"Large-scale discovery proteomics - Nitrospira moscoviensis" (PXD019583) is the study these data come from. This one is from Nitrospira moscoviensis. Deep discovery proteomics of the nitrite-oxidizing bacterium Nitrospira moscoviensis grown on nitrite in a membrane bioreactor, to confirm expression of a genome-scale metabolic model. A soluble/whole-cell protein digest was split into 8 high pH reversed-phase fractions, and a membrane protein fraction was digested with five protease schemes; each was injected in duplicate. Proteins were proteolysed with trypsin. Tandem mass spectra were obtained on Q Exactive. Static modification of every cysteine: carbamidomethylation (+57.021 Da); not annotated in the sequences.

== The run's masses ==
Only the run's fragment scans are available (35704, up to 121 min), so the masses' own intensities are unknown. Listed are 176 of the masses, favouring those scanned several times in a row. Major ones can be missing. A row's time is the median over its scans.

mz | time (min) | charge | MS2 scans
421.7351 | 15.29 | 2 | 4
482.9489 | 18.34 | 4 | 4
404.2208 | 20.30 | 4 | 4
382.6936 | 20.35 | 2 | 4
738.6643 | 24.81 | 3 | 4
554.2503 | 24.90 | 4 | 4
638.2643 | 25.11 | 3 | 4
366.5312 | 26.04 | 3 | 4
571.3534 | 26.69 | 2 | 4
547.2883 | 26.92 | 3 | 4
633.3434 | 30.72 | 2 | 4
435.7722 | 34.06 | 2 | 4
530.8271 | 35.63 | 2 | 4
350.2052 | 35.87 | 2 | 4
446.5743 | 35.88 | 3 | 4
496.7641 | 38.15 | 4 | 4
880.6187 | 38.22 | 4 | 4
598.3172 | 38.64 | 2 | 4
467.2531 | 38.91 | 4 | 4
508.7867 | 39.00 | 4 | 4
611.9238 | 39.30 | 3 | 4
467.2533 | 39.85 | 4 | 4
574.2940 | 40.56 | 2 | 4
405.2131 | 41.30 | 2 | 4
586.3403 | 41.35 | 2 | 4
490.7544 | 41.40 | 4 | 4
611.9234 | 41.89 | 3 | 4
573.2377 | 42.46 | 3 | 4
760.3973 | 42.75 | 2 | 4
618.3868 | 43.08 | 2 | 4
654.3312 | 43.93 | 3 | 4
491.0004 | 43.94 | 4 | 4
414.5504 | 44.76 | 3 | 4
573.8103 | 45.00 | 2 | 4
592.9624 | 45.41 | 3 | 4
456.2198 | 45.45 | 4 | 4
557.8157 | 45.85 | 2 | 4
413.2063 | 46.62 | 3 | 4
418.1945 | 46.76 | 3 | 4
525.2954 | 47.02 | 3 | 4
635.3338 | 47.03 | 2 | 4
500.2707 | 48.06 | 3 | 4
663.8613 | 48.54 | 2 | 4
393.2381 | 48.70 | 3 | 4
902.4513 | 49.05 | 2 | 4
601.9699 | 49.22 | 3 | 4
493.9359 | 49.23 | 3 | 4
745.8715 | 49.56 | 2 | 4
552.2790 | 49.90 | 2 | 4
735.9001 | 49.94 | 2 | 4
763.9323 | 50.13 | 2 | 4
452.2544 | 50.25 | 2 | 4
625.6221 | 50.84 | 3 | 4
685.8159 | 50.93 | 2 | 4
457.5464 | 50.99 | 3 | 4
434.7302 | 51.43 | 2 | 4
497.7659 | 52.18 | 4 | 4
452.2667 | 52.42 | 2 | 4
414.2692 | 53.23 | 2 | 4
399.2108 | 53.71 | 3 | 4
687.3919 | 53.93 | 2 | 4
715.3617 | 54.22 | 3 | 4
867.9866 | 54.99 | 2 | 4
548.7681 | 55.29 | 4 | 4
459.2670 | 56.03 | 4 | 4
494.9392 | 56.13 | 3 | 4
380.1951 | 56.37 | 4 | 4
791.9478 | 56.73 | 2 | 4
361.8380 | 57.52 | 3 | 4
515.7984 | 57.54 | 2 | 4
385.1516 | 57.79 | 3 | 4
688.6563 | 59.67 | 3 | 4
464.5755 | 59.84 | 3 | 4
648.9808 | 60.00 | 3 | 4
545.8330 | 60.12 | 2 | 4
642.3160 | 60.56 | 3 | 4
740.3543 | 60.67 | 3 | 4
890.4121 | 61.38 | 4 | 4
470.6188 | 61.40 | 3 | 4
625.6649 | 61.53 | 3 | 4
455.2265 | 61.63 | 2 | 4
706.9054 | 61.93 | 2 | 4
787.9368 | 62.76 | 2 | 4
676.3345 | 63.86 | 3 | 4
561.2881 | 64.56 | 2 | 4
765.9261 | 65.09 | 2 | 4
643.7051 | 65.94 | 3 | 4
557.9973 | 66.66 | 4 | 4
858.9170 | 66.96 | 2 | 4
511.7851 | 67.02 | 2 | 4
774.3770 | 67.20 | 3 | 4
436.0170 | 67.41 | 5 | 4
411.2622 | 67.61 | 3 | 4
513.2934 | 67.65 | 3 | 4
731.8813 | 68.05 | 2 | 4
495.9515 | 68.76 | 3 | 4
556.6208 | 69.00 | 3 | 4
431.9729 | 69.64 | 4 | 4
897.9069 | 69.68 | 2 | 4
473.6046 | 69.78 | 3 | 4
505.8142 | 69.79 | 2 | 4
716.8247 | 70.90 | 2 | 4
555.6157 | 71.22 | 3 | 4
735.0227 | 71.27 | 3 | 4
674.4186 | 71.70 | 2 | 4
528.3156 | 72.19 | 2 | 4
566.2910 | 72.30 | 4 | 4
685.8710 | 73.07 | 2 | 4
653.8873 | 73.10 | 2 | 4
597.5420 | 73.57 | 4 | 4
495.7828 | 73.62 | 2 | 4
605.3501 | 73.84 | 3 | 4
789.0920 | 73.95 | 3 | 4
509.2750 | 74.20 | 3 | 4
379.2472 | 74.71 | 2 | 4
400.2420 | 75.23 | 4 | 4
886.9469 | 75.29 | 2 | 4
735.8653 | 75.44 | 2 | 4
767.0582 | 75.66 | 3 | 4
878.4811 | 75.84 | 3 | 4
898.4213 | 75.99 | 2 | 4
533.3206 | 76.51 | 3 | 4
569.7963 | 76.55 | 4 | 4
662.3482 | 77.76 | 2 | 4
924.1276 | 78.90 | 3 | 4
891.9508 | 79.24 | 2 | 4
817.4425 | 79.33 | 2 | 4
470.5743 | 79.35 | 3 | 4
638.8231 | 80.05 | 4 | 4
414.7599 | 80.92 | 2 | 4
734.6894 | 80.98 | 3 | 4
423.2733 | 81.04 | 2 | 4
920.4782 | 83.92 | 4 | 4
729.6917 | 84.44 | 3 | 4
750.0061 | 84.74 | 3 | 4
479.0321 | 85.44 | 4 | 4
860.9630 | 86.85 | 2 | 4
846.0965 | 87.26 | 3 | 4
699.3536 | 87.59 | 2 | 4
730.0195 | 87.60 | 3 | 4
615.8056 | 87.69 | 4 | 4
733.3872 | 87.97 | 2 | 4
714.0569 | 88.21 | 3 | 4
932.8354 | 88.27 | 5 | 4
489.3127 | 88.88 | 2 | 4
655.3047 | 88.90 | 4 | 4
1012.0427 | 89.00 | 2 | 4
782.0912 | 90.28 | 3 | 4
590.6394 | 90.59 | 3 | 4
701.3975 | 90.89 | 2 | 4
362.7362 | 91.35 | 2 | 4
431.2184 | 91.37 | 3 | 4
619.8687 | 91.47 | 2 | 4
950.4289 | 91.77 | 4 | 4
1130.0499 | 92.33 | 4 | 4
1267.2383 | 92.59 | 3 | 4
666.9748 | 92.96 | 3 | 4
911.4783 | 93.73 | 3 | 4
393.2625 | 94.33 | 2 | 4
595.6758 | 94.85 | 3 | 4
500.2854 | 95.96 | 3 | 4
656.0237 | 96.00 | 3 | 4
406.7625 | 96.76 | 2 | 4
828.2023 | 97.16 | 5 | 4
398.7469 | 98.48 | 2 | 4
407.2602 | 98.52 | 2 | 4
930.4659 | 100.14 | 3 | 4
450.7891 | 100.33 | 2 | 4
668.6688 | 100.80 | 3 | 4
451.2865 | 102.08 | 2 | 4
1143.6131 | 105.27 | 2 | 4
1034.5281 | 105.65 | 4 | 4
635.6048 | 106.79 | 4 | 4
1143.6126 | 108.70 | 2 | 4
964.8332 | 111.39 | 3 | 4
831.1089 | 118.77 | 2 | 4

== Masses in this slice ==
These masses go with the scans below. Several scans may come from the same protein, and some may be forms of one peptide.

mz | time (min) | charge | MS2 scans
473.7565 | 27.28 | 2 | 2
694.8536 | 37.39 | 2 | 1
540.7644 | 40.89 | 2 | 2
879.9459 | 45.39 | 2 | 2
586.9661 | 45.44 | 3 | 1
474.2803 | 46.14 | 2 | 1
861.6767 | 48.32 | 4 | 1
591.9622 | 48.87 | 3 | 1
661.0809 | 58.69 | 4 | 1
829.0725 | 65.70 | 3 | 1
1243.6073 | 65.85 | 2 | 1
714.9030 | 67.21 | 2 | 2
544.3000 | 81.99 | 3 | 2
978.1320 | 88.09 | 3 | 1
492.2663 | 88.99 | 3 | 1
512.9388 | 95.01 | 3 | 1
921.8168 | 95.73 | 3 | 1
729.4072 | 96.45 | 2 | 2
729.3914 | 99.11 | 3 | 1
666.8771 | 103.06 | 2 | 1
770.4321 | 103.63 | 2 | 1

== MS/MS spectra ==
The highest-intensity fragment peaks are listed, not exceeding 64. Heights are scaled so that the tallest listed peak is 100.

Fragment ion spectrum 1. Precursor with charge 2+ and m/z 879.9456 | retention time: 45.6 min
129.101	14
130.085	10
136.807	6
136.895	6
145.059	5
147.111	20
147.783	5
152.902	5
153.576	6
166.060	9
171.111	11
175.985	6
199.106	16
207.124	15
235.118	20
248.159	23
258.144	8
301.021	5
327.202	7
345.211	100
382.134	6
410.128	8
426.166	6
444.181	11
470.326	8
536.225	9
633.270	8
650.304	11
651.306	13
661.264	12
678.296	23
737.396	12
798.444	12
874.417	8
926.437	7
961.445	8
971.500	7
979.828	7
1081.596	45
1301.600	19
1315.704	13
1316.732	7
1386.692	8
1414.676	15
Ions assigned:
y1: 147.111
y2: 248.159
y3: 345.211
y7: 798.444
y10: 1081.596
y12: 1315.704
b2: 145.059
b5: 444.181
b7: 678.296
b9: 874.417
b10: 961.445
b13: 1301.600
b13^2+: 651.306
b14: 1414.676
y1-H2O: 129.101
y1-NH3: 130.085
y3-H2O: 327.202
b5-H2O: 426.166
b7-NH3: 661.264
internal-GL: 171.111
internal-PT: 199.106
internal-PH-CO: 207.124
internal-PH: 235.118
Interpretation: SGQGNPHPVSPWGLPTK
Posterior probability: 99%
Lower-ranked matches: none close

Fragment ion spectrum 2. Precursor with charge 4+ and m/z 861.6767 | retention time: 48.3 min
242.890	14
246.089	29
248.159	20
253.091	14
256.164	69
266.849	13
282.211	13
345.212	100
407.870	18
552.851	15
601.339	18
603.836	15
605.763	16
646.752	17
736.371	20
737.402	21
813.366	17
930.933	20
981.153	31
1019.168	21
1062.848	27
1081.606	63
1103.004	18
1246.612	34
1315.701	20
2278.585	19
Ions assigned:
y2: 248.159
y3: 345.212
y10: 1081.606
y12: 1315.701
b3: 256.164
Interpretation: GVVM[Oxidation]NPVDHPHGGGEGKSGQGNPHPVSPWGLPTK with an M+1 precursor
Posterior probability: 45%
Lower-ranked matches: something else (55%)

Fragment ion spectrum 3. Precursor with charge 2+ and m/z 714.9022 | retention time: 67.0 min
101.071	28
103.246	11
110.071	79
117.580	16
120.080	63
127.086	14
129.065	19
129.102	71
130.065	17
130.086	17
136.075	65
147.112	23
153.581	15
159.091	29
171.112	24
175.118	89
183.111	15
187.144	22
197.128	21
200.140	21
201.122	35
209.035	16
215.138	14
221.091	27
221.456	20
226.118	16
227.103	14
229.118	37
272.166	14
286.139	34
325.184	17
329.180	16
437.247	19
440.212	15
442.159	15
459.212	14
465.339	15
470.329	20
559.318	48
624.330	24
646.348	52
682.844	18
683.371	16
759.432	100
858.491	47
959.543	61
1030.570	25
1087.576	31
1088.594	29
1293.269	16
Ions assigned:
y1: 175.118
y5: 559.318
y6: 646.348
y7: 759.432
y8: 858.491
y9: 959.543
y10: 1030.570
b2: 229.118
a2: 201.122
internal-DLG: 286.139
internal-GATV: 329.180
Interpretation: LDLGATVLSPSTVR
Posterior probability: 99%
Lower-ranked matches: none close

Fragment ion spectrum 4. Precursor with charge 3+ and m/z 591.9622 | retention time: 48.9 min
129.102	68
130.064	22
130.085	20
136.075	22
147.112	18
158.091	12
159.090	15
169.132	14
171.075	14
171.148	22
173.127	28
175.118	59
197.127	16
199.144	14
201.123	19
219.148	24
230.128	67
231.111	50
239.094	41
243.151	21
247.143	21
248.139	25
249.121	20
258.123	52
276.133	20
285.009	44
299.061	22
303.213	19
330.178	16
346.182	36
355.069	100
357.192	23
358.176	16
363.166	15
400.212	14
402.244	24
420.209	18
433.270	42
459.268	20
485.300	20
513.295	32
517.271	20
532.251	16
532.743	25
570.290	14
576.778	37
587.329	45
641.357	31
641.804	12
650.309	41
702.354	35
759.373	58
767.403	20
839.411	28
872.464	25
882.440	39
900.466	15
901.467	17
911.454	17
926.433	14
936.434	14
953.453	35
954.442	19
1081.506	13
Ions assigned:
y1: 175.118
y3: 346.182
y4: 459.268
y5: 587.329
y6: 702.354
y7: 839.411
y7^2+: 420.209
y8: 953.453
y9: 1081.506
y10^2+: 576.778
y11^2+: 650.309
b2: 276.133
y1-NH3: 158.091
y5-NH3: 570.290
y8-NH3: 936.434
y9-H2O^2+: 532.251
y9-NH3^2+: 532.743
y11-NH3^2+: 641.804
b2-H2O: 258.123
b3-H2O: 357.192
b3-NH3: 358.176
a2: 248.139
Interpretation: QFVVFAQNHDQIGNR with an M+1 precursor
Posterior probability: 99%
Lower-ranked matches: none close

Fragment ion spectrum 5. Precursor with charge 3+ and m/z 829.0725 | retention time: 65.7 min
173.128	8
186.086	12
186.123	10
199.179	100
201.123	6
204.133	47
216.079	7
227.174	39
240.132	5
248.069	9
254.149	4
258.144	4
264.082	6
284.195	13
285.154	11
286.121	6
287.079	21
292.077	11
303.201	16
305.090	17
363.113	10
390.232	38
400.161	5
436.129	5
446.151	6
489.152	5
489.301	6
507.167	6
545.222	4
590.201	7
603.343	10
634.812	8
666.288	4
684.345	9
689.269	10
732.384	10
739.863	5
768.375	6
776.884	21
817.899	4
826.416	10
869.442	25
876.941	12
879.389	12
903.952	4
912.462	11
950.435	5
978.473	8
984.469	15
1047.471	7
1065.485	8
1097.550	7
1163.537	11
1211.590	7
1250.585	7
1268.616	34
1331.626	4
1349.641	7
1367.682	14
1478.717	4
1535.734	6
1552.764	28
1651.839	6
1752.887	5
Ions assigned:
y2: 204.133
y3: 303.201
y4: 390.232
y5: 489.301
y6: 603.343
y7: 732.384
y8: 869.442
y9: 984.469
y10: 1097.550
y11: 1211.590
y12: 1268.616
y12^2+: 634.812
y13: 1367.682
y13^2+: 684.345
y15: 1552.764
y15^2+: 776.884
y16: 1651.839
y16^2+: 826.416
y17: 1752.887
y17^2+: 876.941
y18^2+: 912.462
b2: 227.174
b3: 284.195
y2-H2O: 186.123
y14-NH3: 1478.717
y14-NH3^2+: 739.863
y15-NH3: 1535.734
y15-NH3^2+: 768.375
y16-NH3^2+: 817.899
y18-NH3^2+: 903.952
a2: 199.179
internal-TV-CO: 173.128
internal-GQ: 186.086
internal-TV: 201.123
internal-LGS-H2O: 240.132
internal-SC: 248.069
internal-LGS: 258.144
internal-CM-CO: 264.082
internal-VGQ: 285.154
internal-GSC-H2O: 287.079
internal-CM: 292.077
internal-GSC: 305.090
internal-CMA: 363.113
internal-GSCM: 436.129
Interpretation: ILGSCMATVGQVGNLDHENVSVGK
Posterior probability: 99%
Lower-ranked matches: none close

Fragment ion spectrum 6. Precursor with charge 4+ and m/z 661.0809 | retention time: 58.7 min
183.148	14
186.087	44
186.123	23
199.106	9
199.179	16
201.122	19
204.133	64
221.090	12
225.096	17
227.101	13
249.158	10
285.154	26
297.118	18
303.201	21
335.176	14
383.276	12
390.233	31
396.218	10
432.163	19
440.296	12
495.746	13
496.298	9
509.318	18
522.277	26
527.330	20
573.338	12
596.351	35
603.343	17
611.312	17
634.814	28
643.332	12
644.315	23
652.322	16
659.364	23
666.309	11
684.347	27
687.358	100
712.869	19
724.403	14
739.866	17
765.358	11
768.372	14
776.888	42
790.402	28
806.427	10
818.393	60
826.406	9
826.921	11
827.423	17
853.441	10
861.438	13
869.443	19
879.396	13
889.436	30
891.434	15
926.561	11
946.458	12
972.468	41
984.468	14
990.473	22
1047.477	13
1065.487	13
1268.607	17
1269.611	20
Relative to scan 5, this peptide measures about 156.10 Da heavier. Shared peaks include scan 5's y4, y6, y8, y9, y12, y12^2+, y13^2+ and y15^2+. Moved by the same mass: that scan's b2 to 383.276 (b3 here), b3 to 440.296 (b4 here).
Ions assigned:
y2: 204.133
y3: 303.201
y4: 390.233
y6: 603.343
y8: 869.443
y9: 984.468
y12: 1268.607
y12^2+: 634.814
y13^2+: 684.347
y15^2+: 776.888
y19^3+: 652.322
b3: 383.276
b4: 440.296
b5: 527.330
b6: 687.358
b7: 818.393
b8: 889.436
b9: 990.473
b9^2+: 495.746
y2-H2O: 186.123
y14-NH3^2+: 739.866
y15-NH3^2+: 768.372
b5-H2O: 509.318
b6-H2O^2+: 335.176
b9-H2O: 972.468
b18-H2O^2+: 946.458
a6: 659.364
a7: 790.402
a8: 861.438
internal-GQ: 186.087
internal-TV: 201.122
internal-VGQ: 285.154
y12 13C: 1269.611
Interpretation: RILGSCMATVGQVGNLDHENVSVGK
Posterior probability: 99%
Lower-ranked matches: none close

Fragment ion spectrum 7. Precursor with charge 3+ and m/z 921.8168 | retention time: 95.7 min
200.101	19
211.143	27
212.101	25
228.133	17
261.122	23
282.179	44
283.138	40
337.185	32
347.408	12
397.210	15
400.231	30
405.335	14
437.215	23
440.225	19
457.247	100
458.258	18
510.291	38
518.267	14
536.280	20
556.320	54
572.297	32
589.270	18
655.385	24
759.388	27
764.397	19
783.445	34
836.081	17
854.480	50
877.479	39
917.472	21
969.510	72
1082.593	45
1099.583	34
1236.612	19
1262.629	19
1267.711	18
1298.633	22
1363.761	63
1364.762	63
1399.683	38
Ions assigned: none made
Interpretation: no reliable match
Some peaks fit a peptide that may have been co-isolated: EGLHVLDLGSGTGYPALLDAQVVGPAGR/3 at m/z 921.48, with y4 400.231, b4 437.215, b5 536.280, y6 556.320, y7 655.385, b7 764.397, y8 783.445, y9 854.480, b8 877.479, y10 969.510, y11 1082.593, y14 1363.761, b14 1399.683

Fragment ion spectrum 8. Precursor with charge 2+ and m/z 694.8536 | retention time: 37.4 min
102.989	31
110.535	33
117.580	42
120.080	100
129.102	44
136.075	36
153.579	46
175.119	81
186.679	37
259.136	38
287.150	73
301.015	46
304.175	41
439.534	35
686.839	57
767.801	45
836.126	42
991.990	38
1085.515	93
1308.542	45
Ions assigned: none made
Interpretation: no peptide assigned

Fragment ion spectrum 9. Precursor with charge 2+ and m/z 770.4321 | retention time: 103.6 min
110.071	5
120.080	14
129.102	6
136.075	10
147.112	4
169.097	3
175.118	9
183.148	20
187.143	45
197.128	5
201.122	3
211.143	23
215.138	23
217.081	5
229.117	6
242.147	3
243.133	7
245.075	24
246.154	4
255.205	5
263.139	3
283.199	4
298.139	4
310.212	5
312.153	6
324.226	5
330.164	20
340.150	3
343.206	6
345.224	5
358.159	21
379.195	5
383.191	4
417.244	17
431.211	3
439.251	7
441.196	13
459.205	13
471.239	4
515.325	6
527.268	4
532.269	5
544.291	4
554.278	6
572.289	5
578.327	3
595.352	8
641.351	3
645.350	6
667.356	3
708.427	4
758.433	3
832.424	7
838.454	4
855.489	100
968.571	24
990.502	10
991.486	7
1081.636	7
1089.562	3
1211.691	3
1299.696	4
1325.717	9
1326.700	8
Ions assigned:
y3: 417.244
y4: 532.269
y5: 645.350
y6: 758.433
y7: 855.489
y8: 968.571
y11: 1325.717
b2: 215.138
b3: 330.164
b4: 459.205
b5: 572.289
y2-H2O: 243.133
y7-NH3: 838.454
b2-H2O: 197.128
b3-H2O: 312.153
b4-H2O: 441.196
b5-H2O: 554.278
b6-H2O: 667.356
a2: 187.143
a4: 431.211
a5: 544.291
internal-LP-CO: 183.148
internal-LD-CO: 201.122
internal-LP: 211.143
internal-DE-CO: 217.081
internal-LD: 229.117
internal-DE: 245.075
internal-LLP: 324.226
internal-LDE-H2O: 340.150
internal-LDE: 358.159
internal-PLLD: 439.251
internal-LDEL: 471.239
internal-PLLDR: 595.352
Interpretation: TLDELLPLLDRLE
Posterior probability: 99%
Lower-ranked matches: none close
Looks chimeric with: QAVPLITSEAPLVGTGMEAVVAR/3 at m/z 770.42, with y1 175.118, y2 246.154, y3 345.224, y5 515.325, y8 832.424, y10 990.502, y11 1089.562, y13 1299.696

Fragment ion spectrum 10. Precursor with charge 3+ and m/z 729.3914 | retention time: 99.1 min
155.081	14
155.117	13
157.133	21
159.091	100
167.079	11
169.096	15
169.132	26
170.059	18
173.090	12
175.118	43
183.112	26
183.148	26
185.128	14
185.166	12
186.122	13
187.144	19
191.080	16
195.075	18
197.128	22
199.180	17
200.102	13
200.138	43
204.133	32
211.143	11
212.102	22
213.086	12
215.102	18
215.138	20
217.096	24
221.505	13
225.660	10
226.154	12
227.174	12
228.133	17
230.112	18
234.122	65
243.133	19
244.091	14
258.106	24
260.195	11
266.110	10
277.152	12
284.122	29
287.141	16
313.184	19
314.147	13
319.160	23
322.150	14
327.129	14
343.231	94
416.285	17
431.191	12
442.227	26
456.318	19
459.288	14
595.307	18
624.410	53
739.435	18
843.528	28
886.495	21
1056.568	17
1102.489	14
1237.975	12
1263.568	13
Ions assigned:
y3: 343.231
y4: 456.318
y6: 624.410
y7: 739.435
y8: 886.495
b2: 185.128
b3: 313.184
b4: 442.227
a2: 157.133
internal-DPA: 284.122
internal-FDPA: 431.191
immonium W: 159.091
Interpretation: LAQELTQESLWFDPALPVK with an M+1 precursor
Posterior probability: 90%
Lower-ranked matches: none close

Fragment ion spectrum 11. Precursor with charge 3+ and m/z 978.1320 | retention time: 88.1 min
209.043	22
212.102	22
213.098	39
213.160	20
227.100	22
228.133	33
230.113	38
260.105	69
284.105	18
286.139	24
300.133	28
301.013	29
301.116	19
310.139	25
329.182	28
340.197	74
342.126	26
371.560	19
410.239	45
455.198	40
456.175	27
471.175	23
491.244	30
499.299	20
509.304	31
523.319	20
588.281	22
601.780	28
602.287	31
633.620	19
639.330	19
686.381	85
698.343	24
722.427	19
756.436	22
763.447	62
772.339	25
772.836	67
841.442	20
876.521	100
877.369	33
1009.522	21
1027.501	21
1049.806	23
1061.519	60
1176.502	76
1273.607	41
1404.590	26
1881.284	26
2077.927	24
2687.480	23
Ions assigned:
y6: 686.381
y9: 1061.519
y11: 1273.607
b6: 698.343
b10^2+: 601.780
b13^2+: 772.339
b10^2+ 13C: 602.287
b13^2+ 13C: 772.836
Interpretation: RAEFGHFGWNPEDIPDPYDPATLER with an M+3 precursor
Posterior probability: 90%
Lower-ranked matches: none close

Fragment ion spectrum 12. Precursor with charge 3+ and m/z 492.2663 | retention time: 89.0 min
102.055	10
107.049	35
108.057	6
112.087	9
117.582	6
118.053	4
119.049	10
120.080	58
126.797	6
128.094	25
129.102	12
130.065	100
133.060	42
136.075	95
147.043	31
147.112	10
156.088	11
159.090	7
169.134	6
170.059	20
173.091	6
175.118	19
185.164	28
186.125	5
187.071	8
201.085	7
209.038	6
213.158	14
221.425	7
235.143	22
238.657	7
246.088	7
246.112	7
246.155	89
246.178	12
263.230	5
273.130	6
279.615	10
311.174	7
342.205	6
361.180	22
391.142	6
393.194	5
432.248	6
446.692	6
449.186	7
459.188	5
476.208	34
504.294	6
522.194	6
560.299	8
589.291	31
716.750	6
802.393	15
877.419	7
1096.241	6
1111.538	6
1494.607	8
Ions assigned:
y1: 175.118
y2: 246.155
y3: 361.180
y4: 476.208
y5: 589.291
y8: 802.393
b2: 213.158
b5: 560.299
y8-NH3^2+: 393.194
a2: 185.164
immonium E: 102.055
immonium R-NH3: 112.087
immonium F: 120.080
Interpretation: LVEAFLGGVLDDAR
Posterior probability: 99%
Lower-ranked matches: none close

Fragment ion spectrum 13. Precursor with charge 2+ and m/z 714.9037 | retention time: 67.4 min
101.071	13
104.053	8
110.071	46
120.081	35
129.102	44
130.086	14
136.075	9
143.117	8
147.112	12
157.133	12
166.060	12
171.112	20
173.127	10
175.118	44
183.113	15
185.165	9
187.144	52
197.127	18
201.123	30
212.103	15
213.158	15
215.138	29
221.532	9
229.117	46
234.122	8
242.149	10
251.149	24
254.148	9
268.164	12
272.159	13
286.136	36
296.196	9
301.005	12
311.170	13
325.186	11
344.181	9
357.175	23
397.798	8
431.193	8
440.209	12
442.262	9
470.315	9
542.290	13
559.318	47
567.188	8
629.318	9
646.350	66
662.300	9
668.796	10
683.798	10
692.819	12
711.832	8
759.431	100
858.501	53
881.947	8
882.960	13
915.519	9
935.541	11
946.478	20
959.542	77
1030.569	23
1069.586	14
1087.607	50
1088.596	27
Same precursor as scan 3 and at about the same time. Shared peaks include that scan's b2, y1, y5, y6, y7, y8 and y9.
Ions assigned:
y1: 175.118
y5: 559.318
y6: 646.350
y7: 759.431
y8: 858.501
y9: 959.542
y11: 1087.607
b2: 229.117
y5-NH3: 542.290
y6-NH3: 629.318
y11-H2O: 1069.586
a2: 201.123
internal-LG-CO: 143.117
internal-LG: 171.112
internal-VL-CO: 185.165
internal-VL: 213.158
internal-LGA: 242.149
internal-ATV-H2O: 254.148
internal-ATV: 272.159
internal-DLG: 286.136
internal-DLGA: 357.175
Interpretation: LDLGATVLSPSTVR
Posterior probability: 99%
Lower-ranked matches: none close

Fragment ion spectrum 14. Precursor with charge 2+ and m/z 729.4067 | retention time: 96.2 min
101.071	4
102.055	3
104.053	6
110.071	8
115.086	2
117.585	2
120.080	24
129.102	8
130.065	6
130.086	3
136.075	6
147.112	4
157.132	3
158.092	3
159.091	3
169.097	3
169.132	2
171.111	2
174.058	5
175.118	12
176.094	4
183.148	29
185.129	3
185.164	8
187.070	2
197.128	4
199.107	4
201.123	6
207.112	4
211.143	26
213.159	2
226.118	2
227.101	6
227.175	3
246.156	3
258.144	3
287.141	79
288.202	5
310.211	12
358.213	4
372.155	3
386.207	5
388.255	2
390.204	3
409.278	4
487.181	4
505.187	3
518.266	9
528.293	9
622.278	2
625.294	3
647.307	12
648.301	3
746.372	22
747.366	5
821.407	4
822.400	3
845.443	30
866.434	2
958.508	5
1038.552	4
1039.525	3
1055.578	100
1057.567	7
Ions assigned: none made
Interpretation: none found

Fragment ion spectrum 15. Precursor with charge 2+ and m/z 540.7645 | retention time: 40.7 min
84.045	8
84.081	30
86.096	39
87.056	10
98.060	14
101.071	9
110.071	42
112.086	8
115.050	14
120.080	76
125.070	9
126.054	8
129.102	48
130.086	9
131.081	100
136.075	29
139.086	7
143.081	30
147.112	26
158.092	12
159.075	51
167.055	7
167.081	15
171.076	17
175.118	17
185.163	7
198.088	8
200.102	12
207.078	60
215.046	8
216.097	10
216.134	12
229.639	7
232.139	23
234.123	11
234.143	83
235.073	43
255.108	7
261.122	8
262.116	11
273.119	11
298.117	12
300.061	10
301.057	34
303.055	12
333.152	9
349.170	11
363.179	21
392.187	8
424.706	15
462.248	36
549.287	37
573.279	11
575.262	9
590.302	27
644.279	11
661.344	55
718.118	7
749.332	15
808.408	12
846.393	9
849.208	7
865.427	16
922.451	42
Ions assigned:
y1: 175.118
y2: 232.139
y3: 363.179
y4: 462.248
y5: 590.302
y6: 661.344
y7: 808.408
y8: 865.427
y9: 922.451
b2: 159.075
b3: 216.097
b4: 273.119
y1-NH3: 158.092
y5-NH3: 573.279
y8-NH3^2+: 424.706
b3-H2O: 198.088
b4-H2O: 255.108
a2: 131.081
internal-GGF: 262.116
internal-AGGF: 333.152
immonium Q-NH3: 84.045
immonium Q: 101.071
immonium R-NH3: 112.086
immonium F: 120.080
Interpretation: SAGGFAQVMGR
Posterior probability: 99%
Lower-ranked matches: none close

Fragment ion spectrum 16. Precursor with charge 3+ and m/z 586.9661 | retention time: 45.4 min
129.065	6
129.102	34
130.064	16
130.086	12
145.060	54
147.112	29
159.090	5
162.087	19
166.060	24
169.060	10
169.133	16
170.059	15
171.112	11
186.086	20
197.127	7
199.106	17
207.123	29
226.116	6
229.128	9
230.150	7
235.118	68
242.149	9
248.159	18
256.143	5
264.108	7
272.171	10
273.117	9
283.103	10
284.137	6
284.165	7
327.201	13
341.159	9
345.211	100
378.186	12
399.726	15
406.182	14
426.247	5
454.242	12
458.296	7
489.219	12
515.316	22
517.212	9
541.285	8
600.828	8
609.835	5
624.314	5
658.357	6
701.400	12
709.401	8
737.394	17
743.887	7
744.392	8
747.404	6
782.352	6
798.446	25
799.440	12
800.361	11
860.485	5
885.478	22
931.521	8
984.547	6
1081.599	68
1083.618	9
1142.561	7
The same neutral mass as scan 1, in a different charge state and at about the same time. Shared peaks include scan 1's b2, y1, y2, y3, y7 and y10.
Ions assigned:
y1: 147.112
y2: 248.159
y3: 345.211
y4: 458.296
y5: 515.316
y6: 701.400
y7: 798.446
y7^2+: 399.726
y8: 885.478
y9: 984.547
y10: 1081.599
y11^2+: 609.835
y12^2+: 658.357
y14^2+: 743.887
b2: 145.060
b3: 273.117
y1-H2O: 129.102
y1-NH3: 130.086
y2-H2O: 230.150
y3-H2O: 327.201
y11-H2O^2+: 600.828
internal-PV-CO: 169.133
internal-GL: 171.112
internal-GQ: 186.086
internal-PV: 197.127
internal-PT: 199.106
internal-PH-CO: 207.123
internal-PH: 235.118
internal-PW-CO: 256.143
internal-PW: 284.137
internal-PWG: 341.159
internal-GNPH: 406.182
internal-PWGL: 454.242
internal-PVSPWG: 624.314
immonium W: 159.090
y14^2+ 13C: 744.392
Interpretation: SGQGNPHPVSPWGLPTK
Posterior probability: 99%
Lower-ranked matches: none close

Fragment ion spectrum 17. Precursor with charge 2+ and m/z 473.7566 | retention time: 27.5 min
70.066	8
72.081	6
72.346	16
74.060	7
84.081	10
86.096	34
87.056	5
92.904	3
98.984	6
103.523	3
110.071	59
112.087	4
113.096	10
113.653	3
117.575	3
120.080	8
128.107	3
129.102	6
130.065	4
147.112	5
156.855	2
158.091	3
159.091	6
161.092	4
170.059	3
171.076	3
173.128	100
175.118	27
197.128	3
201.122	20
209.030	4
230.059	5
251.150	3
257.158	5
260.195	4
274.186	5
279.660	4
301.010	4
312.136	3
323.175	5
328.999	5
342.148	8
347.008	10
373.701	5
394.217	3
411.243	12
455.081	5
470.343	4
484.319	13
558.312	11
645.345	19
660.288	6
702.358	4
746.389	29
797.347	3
Ions assigned:
y1: 175.118
y2: 274.186
y3: 411.243
y4: 558.312
y4^2+: 279.660
y5: 645.345
y5^2+: 323.175
y6: 746.389
y6^2+: 373.701
b2: 201.122
y1-NH3: 158.091
y2-NH3: 257.158
y3-NH3: 394.217
a2: 173.128
immonium V: 72.081
immonium T: 74.060
immonium L/I: 86.096
immonium H: 110.071
immonium R-NH3: 112.087
immonium F: 120.080
Interpretation: SLTSFHVR
Posterior probability: 99%
Lower-ranked matches: none close

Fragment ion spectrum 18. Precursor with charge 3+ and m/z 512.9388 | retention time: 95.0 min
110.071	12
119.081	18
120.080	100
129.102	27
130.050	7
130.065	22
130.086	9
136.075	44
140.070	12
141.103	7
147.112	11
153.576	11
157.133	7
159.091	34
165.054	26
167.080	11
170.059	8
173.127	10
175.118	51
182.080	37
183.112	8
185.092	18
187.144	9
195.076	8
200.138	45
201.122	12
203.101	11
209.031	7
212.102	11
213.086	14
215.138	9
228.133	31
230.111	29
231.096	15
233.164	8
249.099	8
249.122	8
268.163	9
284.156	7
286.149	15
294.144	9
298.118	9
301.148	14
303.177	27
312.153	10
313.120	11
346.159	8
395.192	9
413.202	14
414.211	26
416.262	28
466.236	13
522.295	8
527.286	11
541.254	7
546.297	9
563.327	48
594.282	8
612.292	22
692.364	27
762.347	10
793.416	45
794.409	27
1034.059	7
Ions assigned:
y1: 175.118
y2: 303.177
y3: 416.262
y4: 563.327
y5: 692.364
y6: 793.416
b2: 231.096
y2-NH3: 286.149
y4-NH3: 546.297
b2-H2O: 213.086
b3-H2O: 312.153
b4-H2O: 413.202
b5-H2O: 541.254
b6-H2O: 612.292
a2: 203.101
internal-TQA: 301.148
immonium F: 120.080
Interpretation: ETVTQALTEFIQR with an M+1 precursor
Posterior probability: 99%
Lower-ranked matches: none close

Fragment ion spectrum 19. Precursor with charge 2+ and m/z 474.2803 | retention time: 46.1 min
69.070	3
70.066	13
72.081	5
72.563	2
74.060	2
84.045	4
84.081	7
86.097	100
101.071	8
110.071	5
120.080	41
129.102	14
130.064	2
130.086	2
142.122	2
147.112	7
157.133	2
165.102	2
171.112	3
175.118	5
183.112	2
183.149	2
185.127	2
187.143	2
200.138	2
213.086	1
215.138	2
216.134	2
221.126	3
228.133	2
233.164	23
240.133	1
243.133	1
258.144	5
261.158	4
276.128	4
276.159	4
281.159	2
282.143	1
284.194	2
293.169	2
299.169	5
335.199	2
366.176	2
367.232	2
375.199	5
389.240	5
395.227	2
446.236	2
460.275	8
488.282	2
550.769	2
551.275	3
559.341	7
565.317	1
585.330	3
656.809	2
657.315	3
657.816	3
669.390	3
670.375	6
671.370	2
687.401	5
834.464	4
Ions assigned:
y1: 147.112
y3: 389.240
y4: 460.275
y5: 559.341
y6: 687.401
y7: 834.464
b2: 261.158
b4: 488.282
y1-H2O: 129.102
y1-NH3: 130.086
y2-H2O: 258.144
y6-H2O: 669.390
y6-NH3: 670.375
y6-H2O^2+: 335.199
a2: 233.164
internal-AL-CO: 157.133
internal-VA: 171.112
internal-AL: 185.127
internal-QV-CO: 200.138
internal-LE-CO: 215.138
internal-QV: 228.133
internal-LE: 243.133
internal-VAL: 284.194
internal-QVA: 299.169
internal-FQV: 375.199
internal-FQVA: 446.236
immonium V: 72.081
immonium E-H2O: 84.045
immonium K-NH3: 84.081
immonium L/I: 86.097
immonium Q: 101.071
immonium F: 120.080
Interpretation: IFQVALEK
Posterior probability: 99%
Lower-ranked matches: none close

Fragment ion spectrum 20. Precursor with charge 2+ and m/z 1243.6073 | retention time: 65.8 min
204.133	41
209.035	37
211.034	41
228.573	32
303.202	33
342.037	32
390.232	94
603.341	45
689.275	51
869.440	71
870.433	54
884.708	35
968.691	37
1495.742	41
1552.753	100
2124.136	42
Ions assigned:
y2: 204.133
y3: 303.202
y4: 390.232
y6: 603.341
y8: 869.440
y14: 1495.742
y15: 1552.753
Interpretation: ILGSCMATVGQVGNLDHENVSVGK with an M+1 precursor
Posterior probability: 90%
Lower-ranked matches: none close

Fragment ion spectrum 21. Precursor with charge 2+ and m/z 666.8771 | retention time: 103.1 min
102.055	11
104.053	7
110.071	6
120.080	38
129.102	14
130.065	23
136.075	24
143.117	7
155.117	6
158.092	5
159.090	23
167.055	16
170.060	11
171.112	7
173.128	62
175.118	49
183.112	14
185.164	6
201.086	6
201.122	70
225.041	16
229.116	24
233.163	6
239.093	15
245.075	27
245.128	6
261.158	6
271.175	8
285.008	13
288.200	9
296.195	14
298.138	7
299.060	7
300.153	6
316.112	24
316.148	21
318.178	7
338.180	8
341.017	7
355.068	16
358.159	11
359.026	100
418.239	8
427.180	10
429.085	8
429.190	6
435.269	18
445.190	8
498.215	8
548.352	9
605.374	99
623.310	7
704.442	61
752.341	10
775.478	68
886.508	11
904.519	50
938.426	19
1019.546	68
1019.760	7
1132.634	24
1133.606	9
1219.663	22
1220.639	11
Ions assigned:
y1: 175.118
y2: 288.200
y3: 435.269
y4: 548.352
y5: 605.374
y6: 704.442
y7: 775.478
y8: 904.519
y9: 1019.546
y10: 1132.634
y11: 1219.663
b2: 201.122
y1-NH3: 158.092
y2-NH3: 271.175
y3-NH3: 418.239
y8-H2O: 886.508
b2-H2O: 183.112
b3-H2O: 296.195
a2: 173.128
internal-AV-CO: 143.117
internal-AV: 171.112
internal-EA: 201.086
internal-LD: 229.116
internal-LF-CO: 233.163
internal-DE: 245.075
internal-LF: 261.158
internal-SLD-H2O: 298.138
internal-EAV: 300.153
internal-DEA: 316.112
internal-SLD: 316.148
internal-GLF: 318.178
internal-LDE: 358.159
internal-SLDE: 445.190
immonium E: 102.055
immonium F: 120.080
Interpretation: LSLDEAVGLFLR
Posterior probability: 99%
Lower-ranked matches: none close

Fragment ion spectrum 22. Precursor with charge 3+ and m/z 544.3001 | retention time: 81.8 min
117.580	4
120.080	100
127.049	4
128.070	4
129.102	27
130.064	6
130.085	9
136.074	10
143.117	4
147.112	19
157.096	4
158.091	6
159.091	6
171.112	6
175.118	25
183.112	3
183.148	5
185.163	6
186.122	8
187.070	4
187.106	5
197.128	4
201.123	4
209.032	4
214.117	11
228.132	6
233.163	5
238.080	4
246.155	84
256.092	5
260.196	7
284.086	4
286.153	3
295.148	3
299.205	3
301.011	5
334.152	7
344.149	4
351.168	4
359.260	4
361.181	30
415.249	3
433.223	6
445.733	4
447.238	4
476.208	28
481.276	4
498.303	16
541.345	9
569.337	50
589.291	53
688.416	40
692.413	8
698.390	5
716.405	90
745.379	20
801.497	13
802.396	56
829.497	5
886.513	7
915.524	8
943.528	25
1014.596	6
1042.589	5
Relative to scan 12, the neutral mass is about 156.10 Da heavier. The peaks in common include scan 12's y1, y2, y3, y4, y5 and y8. Shifted by that mass: that scan's b5 to 716.405 (b6 here).
Ions assigned:
y1: 175.118
y2: 246.155
y3: 361.181
y4: 476.208
y5: 589.291
y5^2+: 295.148
y7: 745.379
y8: 802.396
b4: 498.303
b5: 569.337
b6: 716.405
b7: 829.497
b7^2+: 415.249
b8: 886.513
b9: 943.528
b10: 1042.589
y1-NH3: 158.091
b4-NH3: 481.276
b6-H2O: 698.390
a5: 541.345
a6: 688.416
a7: 801.497
internal-GV-CO: 129.102
internal-LG-CO: 143.117
internal-GV: 157.096
internal-LG: 171.112
internal-DA: 187.070
internal-GGV: 214.117
internal-LGG: 228.132
immonium F: 120.080
Interpretation: RLVEAFLGGVLDDAR
Posterior probability: 99%
Lower-ranked matches: none close

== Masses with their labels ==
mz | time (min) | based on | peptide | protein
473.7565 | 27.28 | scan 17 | SLTSFHVR | rplB
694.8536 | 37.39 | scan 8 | unknown | -
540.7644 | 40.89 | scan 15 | SAGGFAQVMGR | rplB
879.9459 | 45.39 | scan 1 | SGQGNPHPVSPWGLPTK | rplB
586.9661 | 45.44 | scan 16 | SGQGNPHPVSPWGLPTK | rplB
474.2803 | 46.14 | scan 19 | IFQVALEK | Haloacid dehalogenase, subfamily IA (A0A0K2GD49)
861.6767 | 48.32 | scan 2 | GVVM[Oxidation]NPVDHPHGGGEGKSGQGNPHPVSPWGLPTK with an M+1 precursor (only a guess) | rplB, if the peptide is right
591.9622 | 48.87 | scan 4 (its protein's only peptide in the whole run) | QFVVFAQNHDQIGNR with an M+1 precursor | treZ (rests on one peptide)
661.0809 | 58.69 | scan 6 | RILGSCMATVGQVGNLDHENVSVGK | rplB
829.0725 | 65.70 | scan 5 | ILGSCMATVGQVGNLDHENVSVGK | rplB
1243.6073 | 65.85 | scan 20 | ILGSCMATVGQVGNLDHENVSVGK with an M+1 precursor | rplB
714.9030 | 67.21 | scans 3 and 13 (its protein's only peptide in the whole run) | LDLGATVLSPSTVR | treZ (rests on one peptide)
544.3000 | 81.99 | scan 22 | RLVEAFLGGVLDDAR | Putative Outer membrane protein TolC (A0A0K2GDZ7)
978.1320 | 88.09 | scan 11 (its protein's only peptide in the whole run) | RAEFGHFGWNPEDIPDPYDPATLER with an M+3 precursor | treZ (rests on one peptide)
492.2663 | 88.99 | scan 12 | LVEAFLGGVLDDAR | Putative Outer membrane protein TolC (A0A0K2GDZ7)
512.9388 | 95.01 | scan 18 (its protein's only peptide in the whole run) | ETVTQALTEFIQR with an M+1 precursor | Type II toxin-antitoxin system VapB family antitoxin (A0A0K2GHF6) (rests on one peptide)
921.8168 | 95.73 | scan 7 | unknown | -
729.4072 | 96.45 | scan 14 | unknown | -
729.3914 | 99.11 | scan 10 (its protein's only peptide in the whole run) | LAQELTQESLWFDPALPVK with an M+1 precursor | HEXXH motif domain-containing protein (A0A0K2GHG4) (rests on one peptide)
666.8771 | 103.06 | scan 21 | LSLDEAVGLFLR | Putative Outer membrane protein TolC (A0A0K2GDZ7)
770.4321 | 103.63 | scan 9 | TLDELLPLLDRLE | Haloacid dehalogenase, subfamily IA (A0A0K2GD49)

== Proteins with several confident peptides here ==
- Scans 1, 5, 6, 15, 16, 17 and 20: 5 peptides of Large ribosomal subunit protein uL2 (rplB, A0A0K2GAK5). These scans cover residues 32-39, 157-167, 183-207 and 239-255 of its 280 residues. Scan 2 may belong here too.
- Scans 3, 4, 11 and 13: 3 peptides of Malto-oligosyltrehalose trehalohydrolase (treZ, A0A0K2GH32). These scans cover residues 11-24, 392-406 and 469-493 of its 627 residues.
- Scans 9 and 19: 2 peptides of Haloacid dehalogenase, subfamily IA (NITMOv2_2468, A0A0K2GD49). These scans cover residues 173-180 and 228-240 of its 240 residues.
- Scans 12, 21 and 22: 3 peptides of Putative Outer membrane protein TolC (NITMOv2_2412, A0A0K2GDZ7). These scans cover residues 52-63 and 370-384 of its 442 residues.